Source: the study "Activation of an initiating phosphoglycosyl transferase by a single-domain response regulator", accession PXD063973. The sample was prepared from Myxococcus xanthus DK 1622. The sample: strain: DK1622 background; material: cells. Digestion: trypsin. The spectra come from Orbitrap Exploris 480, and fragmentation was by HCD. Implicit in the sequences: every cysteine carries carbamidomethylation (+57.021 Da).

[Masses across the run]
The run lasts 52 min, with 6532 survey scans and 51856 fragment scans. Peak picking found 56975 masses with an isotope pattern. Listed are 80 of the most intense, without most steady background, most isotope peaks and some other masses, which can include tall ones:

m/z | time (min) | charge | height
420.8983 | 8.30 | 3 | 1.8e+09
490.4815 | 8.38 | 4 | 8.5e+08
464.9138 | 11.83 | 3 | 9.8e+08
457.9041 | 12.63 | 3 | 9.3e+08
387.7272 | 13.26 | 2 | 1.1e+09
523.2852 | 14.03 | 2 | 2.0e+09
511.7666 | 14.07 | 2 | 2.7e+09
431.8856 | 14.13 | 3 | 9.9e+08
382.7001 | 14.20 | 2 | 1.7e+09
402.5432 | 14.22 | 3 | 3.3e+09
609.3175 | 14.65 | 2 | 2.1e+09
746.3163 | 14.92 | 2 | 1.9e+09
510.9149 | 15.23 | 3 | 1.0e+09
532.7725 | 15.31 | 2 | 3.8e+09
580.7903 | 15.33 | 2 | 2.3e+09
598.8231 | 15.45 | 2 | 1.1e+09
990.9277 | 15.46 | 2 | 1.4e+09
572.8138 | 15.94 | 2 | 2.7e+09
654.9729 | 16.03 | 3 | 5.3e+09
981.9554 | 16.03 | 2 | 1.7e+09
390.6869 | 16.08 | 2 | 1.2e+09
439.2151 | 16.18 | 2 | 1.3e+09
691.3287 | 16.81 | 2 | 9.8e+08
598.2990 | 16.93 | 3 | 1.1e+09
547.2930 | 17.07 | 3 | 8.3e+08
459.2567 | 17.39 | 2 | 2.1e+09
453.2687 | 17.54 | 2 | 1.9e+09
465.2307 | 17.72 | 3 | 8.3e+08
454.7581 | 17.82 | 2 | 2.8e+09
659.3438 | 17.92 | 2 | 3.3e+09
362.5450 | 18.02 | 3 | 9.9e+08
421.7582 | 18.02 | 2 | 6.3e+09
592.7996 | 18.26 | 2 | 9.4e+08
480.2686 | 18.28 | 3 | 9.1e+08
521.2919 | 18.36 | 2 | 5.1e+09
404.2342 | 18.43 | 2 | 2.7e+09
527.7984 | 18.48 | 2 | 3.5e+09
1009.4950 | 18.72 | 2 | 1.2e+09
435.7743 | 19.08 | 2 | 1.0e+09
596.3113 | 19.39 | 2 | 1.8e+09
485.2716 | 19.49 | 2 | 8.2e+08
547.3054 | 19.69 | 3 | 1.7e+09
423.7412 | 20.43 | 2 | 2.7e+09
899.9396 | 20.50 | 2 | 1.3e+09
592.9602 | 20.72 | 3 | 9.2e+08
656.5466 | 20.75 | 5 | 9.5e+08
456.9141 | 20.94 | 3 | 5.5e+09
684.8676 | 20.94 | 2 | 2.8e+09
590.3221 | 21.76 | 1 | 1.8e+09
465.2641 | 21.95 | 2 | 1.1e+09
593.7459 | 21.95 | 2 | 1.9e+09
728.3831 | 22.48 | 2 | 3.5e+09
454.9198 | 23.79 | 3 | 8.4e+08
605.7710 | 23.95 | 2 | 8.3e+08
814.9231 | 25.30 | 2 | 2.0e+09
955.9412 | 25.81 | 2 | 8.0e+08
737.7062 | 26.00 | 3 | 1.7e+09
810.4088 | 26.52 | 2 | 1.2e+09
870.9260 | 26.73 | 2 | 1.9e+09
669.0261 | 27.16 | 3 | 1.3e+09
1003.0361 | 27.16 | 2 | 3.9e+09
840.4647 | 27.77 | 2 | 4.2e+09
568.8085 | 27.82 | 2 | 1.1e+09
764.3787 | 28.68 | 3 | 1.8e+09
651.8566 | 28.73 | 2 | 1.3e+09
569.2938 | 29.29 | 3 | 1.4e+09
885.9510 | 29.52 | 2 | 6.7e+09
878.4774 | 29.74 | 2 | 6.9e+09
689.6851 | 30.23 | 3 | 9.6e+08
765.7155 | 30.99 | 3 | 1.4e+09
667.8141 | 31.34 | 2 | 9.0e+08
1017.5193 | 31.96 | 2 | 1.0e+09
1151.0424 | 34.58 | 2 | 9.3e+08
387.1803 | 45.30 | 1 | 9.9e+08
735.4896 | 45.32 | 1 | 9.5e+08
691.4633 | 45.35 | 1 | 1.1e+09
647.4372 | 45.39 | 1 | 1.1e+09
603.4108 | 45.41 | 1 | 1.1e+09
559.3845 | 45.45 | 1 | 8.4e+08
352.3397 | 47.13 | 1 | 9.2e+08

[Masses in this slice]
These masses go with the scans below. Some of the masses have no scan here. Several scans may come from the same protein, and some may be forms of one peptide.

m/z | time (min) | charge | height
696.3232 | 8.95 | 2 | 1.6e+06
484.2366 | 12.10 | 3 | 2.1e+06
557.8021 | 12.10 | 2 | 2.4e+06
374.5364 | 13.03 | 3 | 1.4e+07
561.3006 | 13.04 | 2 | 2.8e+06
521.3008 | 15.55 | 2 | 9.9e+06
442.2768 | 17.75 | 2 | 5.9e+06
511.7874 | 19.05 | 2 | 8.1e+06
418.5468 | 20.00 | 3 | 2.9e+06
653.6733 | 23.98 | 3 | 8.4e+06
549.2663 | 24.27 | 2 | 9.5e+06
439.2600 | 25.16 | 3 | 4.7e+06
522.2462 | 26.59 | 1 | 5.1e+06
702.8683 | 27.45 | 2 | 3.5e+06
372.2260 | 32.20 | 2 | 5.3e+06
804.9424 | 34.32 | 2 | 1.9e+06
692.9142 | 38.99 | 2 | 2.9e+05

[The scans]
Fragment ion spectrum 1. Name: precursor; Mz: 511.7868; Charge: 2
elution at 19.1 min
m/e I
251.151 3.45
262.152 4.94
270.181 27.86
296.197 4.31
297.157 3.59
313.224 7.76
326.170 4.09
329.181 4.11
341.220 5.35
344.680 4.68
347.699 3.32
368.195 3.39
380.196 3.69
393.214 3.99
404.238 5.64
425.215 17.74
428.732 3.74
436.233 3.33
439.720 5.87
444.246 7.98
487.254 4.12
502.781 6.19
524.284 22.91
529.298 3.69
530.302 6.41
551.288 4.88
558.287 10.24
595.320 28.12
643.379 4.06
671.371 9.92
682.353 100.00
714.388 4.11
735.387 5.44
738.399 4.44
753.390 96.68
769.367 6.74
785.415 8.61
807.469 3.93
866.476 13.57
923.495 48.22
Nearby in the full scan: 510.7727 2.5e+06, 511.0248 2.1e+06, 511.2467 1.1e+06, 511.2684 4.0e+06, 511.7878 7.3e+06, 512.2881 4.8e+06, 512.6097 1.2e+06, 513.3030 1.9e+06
Sequence: VGLASAVYSR
Confidence in the match: near certain
Protein: DNA-binding protein (MXAN_1894, Q1DB34)
Peak labels: 262.15 -> y2, 270.18 -> b3, 313.22 -> a4, 329.18 -> internal-GLAS, 341.22 -> b4, 368.20 -> y7-H2O^2, 425.22 -> y3, 502.78 -> prec-H2O^2, 524.28 -> y4, 595.32 -> y5, 682.35 -> y6, 735.39 -> y7-H2O, 753.39 -> y7, 866.48 -> y8, 923.50 -> y9

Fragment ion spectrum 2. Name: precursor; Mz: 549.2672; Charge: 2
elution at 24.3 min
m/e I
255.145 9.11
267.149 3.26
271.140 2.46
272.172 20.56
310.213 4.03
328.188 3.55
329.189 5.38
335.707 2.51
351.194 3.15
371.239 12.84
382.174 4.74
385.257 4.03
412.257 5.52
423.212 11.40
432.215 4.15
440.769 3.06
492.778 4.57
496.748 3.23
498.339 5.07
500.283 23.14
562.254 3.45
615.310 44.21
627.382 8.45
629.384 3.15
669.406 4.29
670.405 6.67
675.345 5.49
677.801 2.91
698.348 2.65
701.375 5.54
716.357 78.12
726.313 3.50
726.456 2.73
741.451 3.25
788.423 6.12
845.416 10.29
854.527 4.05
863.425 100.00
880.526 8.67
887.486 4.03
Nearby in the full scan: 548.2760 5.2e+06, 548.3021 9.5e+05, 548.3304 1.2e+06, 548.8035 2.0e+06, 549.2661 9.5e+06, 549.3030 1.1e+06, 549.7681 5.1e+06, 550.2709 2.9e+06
Sequence: SFFTDEVPR
Confidence in the match: near certain
Protein: FIST domain protein (MXAN_0734, Q1DEC3)
Peak labels: 255.15 -> y2-NH3, 272.17 -> y2, 371.24 -> y3, 382.17 -> b3, 423.21 -> y7-H2O^2, 432.22 -> y7^2, 496.75 -> y8-H2O^2, 500.28 -> y4, 615.31 -> y5, 698.35 -> y6-H2O, 716.36 -> y6, 845.42 -> y7-H2O, 863.43 -> y7
Likely interfering peptide: SEGPVELPLR [z=2] - 385.26 -> y3, 498.34 -> y4, 627.38 -> y5, 880.53 -> y8

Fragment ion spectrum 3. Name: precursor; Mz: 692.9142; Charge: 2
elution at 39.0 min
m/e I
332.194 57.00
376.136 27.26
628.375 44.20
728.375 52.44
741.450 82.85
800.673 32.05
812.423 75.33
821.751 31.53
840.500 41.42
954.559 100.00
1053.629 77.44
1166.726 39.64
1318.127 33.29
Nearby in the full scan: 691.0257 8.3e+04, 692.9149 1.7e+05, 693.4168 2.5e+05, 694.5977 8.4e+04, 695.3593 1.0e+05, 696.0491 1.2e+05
Sequence: FIAVLVPELVER
Confidence in the match: toss-up
Protein: Membrane protein (MXAN_1636, Q1DBT5), if the peptide is right
Peak labels: 332.19 -> b3, 954.56 -> y8, 1053.63 -> y9

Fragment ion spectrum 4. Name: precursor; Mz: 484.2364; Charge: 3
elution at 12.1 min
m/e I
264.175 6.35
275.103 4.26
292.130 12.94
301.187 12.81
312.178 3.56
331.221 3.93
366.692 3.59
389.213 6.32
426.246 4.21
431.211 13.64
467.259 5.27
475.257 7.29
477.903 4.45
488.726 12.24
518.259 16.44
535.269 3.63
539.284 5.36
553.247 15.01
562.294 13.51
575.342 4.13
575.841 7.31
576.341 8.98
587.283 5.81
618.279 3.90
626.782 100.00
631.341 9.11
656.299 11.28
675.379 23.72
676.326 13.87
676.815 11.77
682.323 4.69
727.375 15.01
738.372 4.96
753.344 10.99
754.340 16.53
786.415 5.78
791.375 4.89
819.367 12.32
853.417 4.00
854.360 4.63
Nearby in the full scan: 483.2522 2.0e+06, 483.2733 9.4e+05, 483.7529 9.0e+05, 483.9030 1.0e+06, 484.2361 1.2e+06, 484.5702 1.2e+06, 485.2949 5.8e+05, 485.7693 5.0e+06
Sequence: VVFEDEQSGERR
Confidence in the match: near certain
Protein: Regulator of nucleoside diphosphate kinase (rnk, Q1D5H4)
Peak labels: 331.22 -> y2, 366.69 -> y6^2, 431.21 -> y7^2, 475.26 -> b4, 488.73 -> y8^2, 553.25 -> y9^2, 587.28 -> y5-NH3, 618.28 -> y10-NH3^2, 626.78 -> y10^2, 676.33 -> y11^2

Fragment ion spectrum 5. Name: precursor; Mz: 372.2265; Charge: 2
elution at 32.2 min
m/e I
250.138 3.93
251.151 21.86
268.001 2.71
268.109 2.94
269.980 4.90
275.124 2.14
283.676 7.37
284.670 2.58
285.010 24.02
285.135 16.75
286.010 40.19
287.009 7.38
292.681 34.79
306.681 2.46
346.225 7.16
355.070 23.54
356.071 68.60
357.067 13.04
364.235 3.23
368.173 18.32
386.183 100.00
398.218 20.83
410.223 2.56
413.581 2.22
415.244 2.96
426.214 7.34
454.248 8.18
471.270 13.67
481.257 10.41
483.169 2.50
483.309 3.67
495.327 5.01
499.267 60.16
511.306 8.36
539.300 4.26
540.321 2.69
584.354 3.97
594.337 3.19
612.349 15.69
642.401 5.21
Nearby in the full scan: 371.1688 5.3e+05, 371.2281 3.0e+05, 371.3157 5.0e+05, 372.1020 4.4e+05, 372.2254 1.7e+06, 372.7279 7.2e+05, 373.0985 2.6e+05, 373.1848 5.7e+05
Sequence: no peptide assigned

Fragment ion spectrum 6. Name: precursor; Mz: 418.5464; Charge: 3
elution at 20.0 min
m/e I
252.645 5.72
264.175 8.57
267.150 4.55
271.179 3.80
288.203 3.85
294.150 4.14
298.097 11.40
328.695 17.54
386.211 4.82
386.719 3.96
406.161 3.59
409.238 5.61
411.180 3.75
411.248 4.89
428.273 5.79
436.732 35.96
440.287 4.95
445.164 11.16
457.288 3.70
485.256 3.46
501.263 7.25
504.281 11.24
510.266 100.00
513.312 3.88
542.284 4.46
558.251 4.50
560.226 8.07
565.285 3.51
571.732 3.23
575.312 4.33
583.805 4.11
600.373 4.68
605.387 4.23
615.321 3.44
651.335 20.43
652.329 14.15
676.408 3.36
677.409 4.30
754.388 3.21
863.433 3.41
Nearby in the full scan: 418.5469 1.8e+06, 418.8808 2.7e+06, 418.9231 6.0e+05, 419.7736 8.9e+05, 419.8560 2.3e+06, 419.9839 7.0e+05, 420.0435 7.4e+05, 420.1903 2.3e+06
Sequence: SFFTDEVPRR
Confidence in the match: near certain
Protein: FIST domain protein (MXAN_0734, Q1DEC3)
Peak labels: 264.18 -> y4^2, 328.70 -> y5^2, 386.21 -> y6^2, 411.25 -> y3-NH3, 428.27 -> y3, 436.73 -> y7^2, 501.26 -> y8-H2O^2, 510.27 -> y8^2, 583.81 -> y9^2, 754.39 -> y6-NH3

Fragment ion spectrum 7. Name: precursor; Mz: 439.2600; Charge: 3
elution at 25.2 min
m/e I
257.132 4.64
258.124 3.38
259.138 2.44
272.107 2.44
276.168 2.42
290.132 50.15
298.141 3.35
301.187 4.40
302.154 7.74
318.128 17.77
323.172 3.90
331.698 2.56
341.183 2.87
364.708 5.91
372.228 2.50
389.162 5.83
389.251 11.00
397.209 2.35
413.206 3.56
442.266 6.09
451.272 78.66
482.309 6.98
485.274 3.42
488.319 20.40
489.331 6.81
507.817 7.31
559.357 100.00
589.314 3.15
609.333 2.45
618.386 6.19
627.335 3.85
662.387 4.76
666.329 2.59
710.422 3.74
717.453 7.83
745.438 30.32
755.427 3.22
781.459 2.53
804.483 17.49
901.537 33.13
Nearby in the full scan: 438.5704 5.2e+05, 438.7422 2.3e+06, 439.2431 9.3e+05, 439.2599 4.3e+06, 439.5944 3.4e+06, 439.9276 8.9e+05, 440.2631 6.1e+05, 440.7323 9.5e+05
Sequence: GLMIPSVETLKK
Confidence in the match: near certain
Protein: DNA-binding protein (MXAN_1894, Q1DB34)
Peak labels: 302.15 -> b3, 413.21 -> internal-PSVE, 442.27 -> y8-H2O^2, 451.27 -> y8^2, 507.82 -> y9^2, 618.39 -> y5, 627.34 -> internal-PSVETL, 717.45 -> y6, 804.48 -> y7, 901.54 -> y8

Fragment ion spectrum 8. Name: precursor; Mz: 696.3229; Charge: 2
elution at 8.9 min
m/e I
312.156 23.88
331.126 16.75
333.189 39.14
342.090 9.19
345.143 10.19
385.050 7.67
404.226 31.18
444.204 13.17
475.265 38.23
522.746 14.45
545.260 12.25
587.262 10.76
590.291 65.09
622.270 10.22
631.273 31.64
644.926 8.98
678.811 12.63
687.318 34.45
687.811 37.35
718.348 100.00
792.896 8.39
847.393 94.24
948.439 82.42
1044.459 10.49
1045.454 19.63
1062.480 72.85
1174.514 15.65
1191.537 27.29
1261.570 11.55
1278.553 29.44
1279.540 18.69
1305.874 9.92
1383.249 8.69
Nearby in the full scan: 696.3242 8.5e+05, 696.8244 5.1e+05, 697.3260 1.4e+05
Sequence: LSENTEQDAASAR
Confidence in the match: near certain
Protein: SEC-C motif domain protein (MXAN_5551, Q1D0Y3)
Peak labels: 312.16 -> b3-H2O, 331.13 -> internal-SEN, 333.19 -> y3, 345.14 -> internal-ENT, 404.23 -> y4, 444.20 -> b4, 475.27 -> y5, 522.75 -> y10-H2O^2, 545.26 -> b5, 587.26 -> y11-H2O^2, 590.29 -> y6, 631.27 -> y12-NH3^2, 687.32 -> prec-H2O^2, 687.81 -> prec-NH3^2, 718.35 -> y7, 847.39 -> y8, 948.44 -> y9, 1044.46 -> y10-H2O, 1045.45 -> y10-NH3, 1062.48 -> y10, 1174.51 -> y11-NH3, 1191.54 -> y11, 1278.55 -> y12

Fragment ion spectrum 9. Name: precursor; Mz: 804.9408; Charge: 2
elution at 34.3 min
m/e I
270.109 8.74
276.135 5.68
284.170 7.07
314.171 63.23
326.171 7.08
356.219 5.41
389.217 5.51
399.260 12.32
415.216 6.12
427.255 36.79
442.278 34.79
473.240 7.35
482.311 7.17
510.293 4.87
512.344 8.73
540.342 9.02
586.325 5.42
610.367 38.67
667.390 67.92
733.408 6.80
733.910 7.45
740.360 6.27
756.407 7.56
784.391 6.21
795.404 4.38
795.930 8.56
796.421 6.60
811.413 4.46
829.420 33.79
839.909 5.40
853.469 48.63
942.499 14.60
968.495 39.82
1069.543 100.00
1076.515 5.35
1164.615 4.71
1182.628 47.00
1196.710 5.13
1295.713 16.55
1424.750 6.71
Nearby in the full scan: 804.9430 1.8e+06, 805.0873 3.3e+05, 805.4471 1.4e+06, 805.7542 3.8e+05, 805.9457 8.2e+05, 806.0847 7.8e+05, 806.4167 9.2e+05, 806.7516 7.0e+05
Sequence: LAELLTDWGPAPGLR
Confidence in the match: near certain
Protein: SEC-C motif domain protein (MXAN_5551, Q1D0Y3)
Peak labels: 314.17 -> b3, 356.22 -> internal-ELL, 399.26 -> a4, 427.26 -> b4, 442.28 -> y4, 512.34 -> a5, 540.34 -> b5, 610.37 -> y6, 667.39 -> y7, 756.41 -> b7, 795.93 -> prec-H2O^2, 796.42 -> prec-NH3^2, 853.47 -> y8, 942.50 -> b8, 968.50 -> y9, 1069.54 -> y10, 1164.62 -> y11-H2O, 1182.63 -> y11, 1295.71 -> y12, 1424.75 -> y13

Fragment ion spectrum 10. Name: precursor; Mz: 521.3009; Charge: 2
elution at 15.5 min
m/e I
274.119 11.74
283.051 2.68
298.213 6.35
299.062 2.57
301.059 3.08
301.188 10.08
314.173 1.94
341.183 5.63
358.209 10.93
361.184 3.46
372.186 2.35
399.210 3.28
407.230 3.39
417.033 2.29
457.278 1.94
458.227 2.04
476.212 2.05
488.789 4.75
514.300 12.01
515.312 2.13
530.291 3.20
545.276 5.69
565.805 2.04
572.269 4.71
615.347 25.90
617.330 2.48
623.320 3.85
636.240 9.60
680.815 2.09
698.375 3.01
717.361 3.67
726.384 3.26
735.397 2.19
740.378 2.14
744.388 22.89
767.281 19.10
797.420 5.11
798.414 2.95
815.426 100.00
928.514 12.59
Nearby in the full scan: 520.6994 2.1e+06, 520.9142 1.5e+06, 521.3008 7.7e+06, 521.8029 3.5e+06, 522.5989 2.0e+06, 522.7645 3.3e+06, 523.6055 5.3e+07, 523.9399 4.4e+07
Sequence: LLAETGVNPK
Confidence in the match: near certain
Protein: Methyltransferase domain-containing protein (MXAN_6020, Q1CZL8)
Peak labels: 298.21 -> b3, 314.17 -> internal-LAE, 341.18 -> y3-NH3, 358.21 -> y3, 372.19 -> internal-TGVN, 399.21 -> y8-H2O^2, 457.28 -> y4, 514.30 -> y5, 615.35 -> y6, 726.38 -> y7-H2O, 744.39 -> y7, 797.42 -> y8-H2O, 815.43 -> y8, 928.51 -> y9

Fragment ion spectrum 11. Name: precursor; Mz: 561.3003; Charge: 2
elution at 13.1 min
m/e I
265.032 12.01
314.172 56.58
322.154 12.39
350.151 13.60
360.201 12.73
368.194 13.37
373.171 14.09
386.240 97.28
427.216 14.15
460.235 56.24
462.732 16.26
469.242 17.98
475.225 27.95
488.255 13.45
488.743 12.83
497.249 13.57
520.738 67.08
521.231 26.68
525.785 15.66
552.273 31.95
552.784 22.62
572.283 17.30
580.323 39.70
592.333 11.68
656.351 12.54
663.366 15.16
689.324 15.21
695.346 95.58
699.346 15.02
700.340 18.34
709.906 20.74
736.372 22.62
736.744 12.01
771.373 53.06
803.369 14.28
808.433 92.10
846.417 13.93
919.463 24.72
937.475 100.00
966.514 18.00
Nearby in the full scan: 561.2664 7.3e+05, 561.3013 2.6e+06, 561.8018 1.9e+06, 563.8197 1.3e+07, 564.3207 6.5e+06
Sequence: ALEIDGHPAAK
Confidence in the match: near certain
Protein: FIST domain protein (MXAN_0734, Q1DEC3)
Peak labels: 314.17 -> b3, 386.24 -> y4, 460.24 -> y9-H2O^2, 469.24 -> y9^2, 488.26 -> b10^2, 525.79 -> y10^2, 552.78 -> prec-NH3^2, 580.32 -> y6, 695.35 -> y7, 736.37 -> b7, 808.43 -> y8, 919.46 -> y9-H2O, 937.48 -> y9

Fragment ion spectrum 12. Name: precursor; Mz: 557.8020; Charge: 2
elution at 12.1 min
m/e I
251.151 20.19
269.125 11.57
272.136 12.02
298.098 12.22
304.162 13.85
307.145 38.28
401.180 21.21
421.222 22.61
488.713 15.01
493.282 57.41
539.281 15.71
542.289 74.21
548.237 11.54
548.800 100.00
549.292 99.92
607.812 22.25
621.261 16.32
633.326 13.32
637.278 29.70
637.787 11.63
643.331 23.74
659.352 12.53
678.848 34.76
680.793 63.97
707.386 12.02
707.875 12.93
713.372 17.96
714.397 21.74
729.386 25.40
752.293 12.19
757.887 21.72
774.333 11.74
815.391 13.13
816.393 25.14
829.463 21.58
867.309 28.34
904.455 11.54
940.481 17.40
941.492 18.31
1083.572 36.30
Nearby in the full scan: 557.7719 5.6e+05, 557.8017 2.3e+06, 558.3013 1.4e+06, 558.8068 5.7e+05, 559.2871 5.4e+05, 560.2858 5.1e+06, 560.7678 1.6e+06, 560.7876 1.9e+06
Sequence: ERDQLALNR
Confidence in the match: near certain
Protein: FIST domain protein (MXAN_0734, Q1DEC3)
Peak labels: 269.13 -> b2-NH3, 272.14 -> y2-NH3, 401.18 -> b3, 493.28 -> y8^2, 548.80 -> prec-H2O^2, 549.29 -> prec-NH3^2, 713.37 -> b6, 829.46 -> y7, 940.48 -> b8, 941.49 -> b8+i

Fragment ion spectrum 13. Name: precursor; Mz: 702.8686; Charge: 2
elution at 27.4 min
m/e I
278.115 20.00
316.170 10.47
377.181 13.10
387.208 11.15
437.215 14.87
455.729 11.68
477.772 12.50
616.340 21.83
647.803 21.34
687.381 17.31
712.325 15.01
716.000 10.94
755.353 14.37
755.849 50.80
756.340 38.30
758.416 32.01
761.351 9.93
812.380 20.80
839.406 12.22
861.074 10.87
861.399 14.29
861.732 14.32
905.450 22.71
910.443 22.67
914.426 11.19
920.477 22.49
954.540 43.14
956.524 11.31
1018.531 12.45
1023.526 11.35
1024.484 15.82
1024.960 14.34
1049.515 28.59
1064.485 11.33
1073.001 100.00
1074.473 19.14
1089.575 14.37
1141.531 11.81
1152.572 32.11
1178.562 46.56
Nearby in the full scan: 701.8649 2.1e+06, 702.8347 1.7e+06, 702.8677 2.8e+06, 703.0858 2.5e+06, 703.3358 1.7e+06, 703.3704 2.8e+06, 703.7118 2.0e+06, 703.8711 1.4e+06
Sequence: LLEEGTELELMK
Confidence in the match: likely
Protein: FIST domain protein (MXAN_0734, Q1DEC3), if the peptide is right
Peak labels: 616.34 -> y5-NH3, 920.48 -> y8, 1049.52 -> y9, 1178.56 -> y10

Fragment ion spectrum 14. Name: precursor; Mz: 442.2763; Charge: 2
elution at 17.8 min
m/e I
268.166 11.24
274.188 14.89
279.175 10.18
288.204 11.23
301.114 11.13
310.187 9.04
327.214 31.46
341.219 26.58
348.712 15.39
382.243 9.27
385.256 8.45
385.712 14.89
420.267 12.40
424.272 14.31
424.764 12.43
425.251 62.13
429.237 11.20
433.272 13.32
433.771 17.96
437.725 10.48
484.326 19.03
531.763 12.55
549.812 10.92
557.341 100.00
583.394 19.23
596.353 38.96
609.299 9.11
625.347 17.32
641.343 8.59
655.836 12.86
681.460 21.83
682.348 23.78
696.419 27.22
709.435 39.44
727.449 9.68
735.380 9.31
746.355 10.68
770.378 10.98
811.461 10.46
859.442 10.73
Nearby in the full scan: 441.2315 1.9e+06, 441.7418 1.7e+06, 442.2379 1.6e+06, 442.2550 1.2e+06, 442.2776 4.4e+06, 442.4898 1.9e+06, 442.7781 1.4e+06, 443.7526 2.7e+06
Sequence: AVRPTALR
Confidence in the match: very likely
Protein: FIST domain protein (MXAN_0734, Q1DEC3)
Peak labels: 279.18 -> y5^2, 288.20 -> y2, 310.19 -> b3-NH3, 327.21 -> b3, 348.71 -> y6-NH3^2, 424.27 -> b4, 433.27 -> prec-H2O^2, 433.77 -> prec-NH3^2, 557.34 -> y5, 596.35 -> b6, 696.42 -> y6-NH3, 709.44 -> b7

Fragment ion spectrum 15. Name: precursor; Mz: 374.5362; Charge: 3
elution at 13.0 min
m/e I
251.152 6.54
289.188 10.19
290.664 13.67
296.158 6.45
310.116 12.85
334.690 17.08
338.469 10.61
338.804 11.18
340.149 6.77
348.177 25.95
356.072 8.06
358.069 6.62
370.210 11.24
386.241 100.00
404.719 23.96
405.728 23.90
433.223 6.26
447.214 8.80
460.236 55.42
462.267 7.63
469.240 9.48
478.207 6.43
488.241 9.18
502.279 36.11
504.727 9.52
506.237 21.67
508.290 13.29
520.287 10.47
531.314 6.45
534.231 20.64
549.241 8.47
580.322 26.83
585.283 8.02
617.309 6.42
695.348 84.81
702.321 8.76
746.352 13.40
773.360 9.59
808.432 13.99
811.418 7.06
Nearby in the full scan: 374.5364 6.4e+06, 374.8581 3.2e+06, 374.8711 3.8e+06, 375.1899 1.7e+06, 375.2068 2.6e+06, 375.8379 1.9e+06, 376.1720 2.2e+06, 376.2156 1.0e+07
Same neutral mass as scan 11, at another charge and at about the same time. Recurring here: that scan's y4, y6, y7, y8 and y9^2.
Sequence: ALEIDGHPAAK
Confidence in the match: near certain
Protein: FIST domain protein (MXAN_0734, Q1DEC3)
Peak labels: 289.19 -> y3, 290.66 -> y6^2, 296.16 -> b3-H2O, 310.12 -> internal-DGH, 348.18 -> y7^2, 386.24 -> y4, 404.72 -> y8^2, 460.24 -> y9-H2O^2, 469.24 -> y9^2, 580.32 -> y6, 695.35 -> y7, 808.43 -> y8

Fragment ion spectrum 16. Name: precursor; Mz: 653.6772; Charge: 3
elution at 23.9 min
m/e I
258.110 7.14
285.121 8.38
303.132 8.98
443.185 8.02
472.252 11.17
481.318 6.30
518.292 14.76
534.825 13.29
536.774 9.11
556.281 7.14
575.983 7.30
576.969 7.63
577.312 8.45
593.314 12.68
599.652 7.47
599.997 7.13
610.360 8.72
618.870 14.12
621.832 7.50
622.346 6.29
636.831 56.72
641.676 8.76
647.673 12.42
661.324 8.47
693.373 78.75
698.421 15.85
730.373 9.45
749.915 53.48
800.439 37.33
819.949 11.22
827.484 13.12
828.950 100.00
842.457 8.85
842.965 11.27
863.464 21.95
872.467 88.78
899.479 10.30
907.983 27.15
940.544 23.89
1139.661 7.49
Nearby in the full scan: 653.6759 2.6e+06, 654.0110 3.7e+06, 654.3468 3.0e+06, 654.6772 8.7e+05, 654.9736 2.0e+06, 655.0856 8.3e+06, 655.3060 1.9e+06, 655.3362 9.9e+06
Sequence: GSASGTLLSIEGRPDLTER
Confidence in the match: near certain
Protein: Methyltransferase domain-containing protein (MXAN_6020, Q1CZL8)
Peak labels: 285.12 -> b4-H2O, 303.13 -> b4, 443.19 -> b6-H2O, 472.25 -> y8^2, 518.29 -> y4, 536.77 -> y9^2, 593.31 -> y10^2, 636.83 -> y11^2, 647.67 -> prec-H2O^3, 693.37 -> y12^2, 730.37 -> y6, 749.92 -> y13^2, 800.44 -> y14^2, 819.95 -> y15-H2O^2, 828.95 -> y15^2, 863.46 -> y16-H2O^2, 872.47 -> y16^2, 899.48 -> y17-NH3^2, 907.98 -> y17^2

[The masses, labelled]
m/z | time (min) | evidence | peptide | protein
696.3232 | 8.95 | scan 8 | LSENTEQDAASAR | SEC-C motif domain protein (Q1D0Y3)
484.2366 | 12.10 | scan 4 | VVFEDEQSGERR | rnk
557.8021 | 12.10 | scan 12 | ERDQLALNR | FIST domain protein (Q1DEC3)
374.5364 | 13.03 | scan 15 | ALEIDGHPAAK | FIST domain protein (Q1DEC3)
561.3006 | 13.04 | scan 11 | ALEIDGHPAAK | FIST domain protein (Q1DEC3)
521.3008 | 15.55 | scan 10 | LLAETGVNPK | Methyltransferase domain-containing protein (Q1CZL8)
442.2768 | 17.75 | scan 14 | AVRPTALR | FIST domain protein (Q1DEC3)
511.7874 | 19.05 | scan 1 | VGLASAVYSR | DNA-binding protein (Q1DB34)
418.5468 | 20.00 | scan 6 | SFFTDEVPRR | FIST domain protein (Q1DEC3)
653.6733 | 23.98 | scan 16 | GSASGTLLSIEGRPDLTER | Methyltransferase domain-containing protein (Q1CZL8)
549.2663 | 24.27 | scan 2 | SFFTDEVPR | FIST domain protein (Q1DEC3)
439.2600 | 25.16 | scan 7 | GLMIPSVETLKK | DNA-binding protein (Q1DB34)
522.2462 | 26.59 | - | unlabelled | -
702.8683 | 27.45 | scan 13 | LLEEGTELELMK (uncertain) | FIST domain protein (Q1DEC3), if the peptide is right
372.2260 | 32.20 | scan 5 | unlabelled | -
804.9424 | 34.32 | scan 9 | LAELLTDWGPAPGLR | SEC-C motif domain protein (Q1D0Y3)
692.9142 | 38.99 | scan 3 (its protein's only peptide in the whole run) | FIAVLVPELVER (uncertain) | Membrane protein (Q1DBT5), if the peptide is right (rests on one peptide)

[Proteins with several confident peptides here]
- Scans 1 and 7: 2 peptides of DNA-binding protein (MXAN_1894, Q1DB34). These scans cover residues 31-40 and 44-55 of its 115 residues.
- Scans 2, 6, 11, 12, 14 and 15: 5 peptides of FIST domain protein (MXAN_0734, Q1DEC3). These scans cover residues 37-45, 223-233, 255-262 and 307-316 of its 381 residues. Scan 13 may belong here too.
- Scans 8 and 9: 2 peptides of SEC-C motif domain protein (MXAN_5551, Q1D0Y3). These scans cover residues 78-92 and 109-121 of its 441 residues.
- Scans 10 and 16: 2 peptides of Methyltransferase domain-containing protein (MXAN_6020, Q1CZL8). These scans cover residues 45-63 and 216-225 of its 261 residues.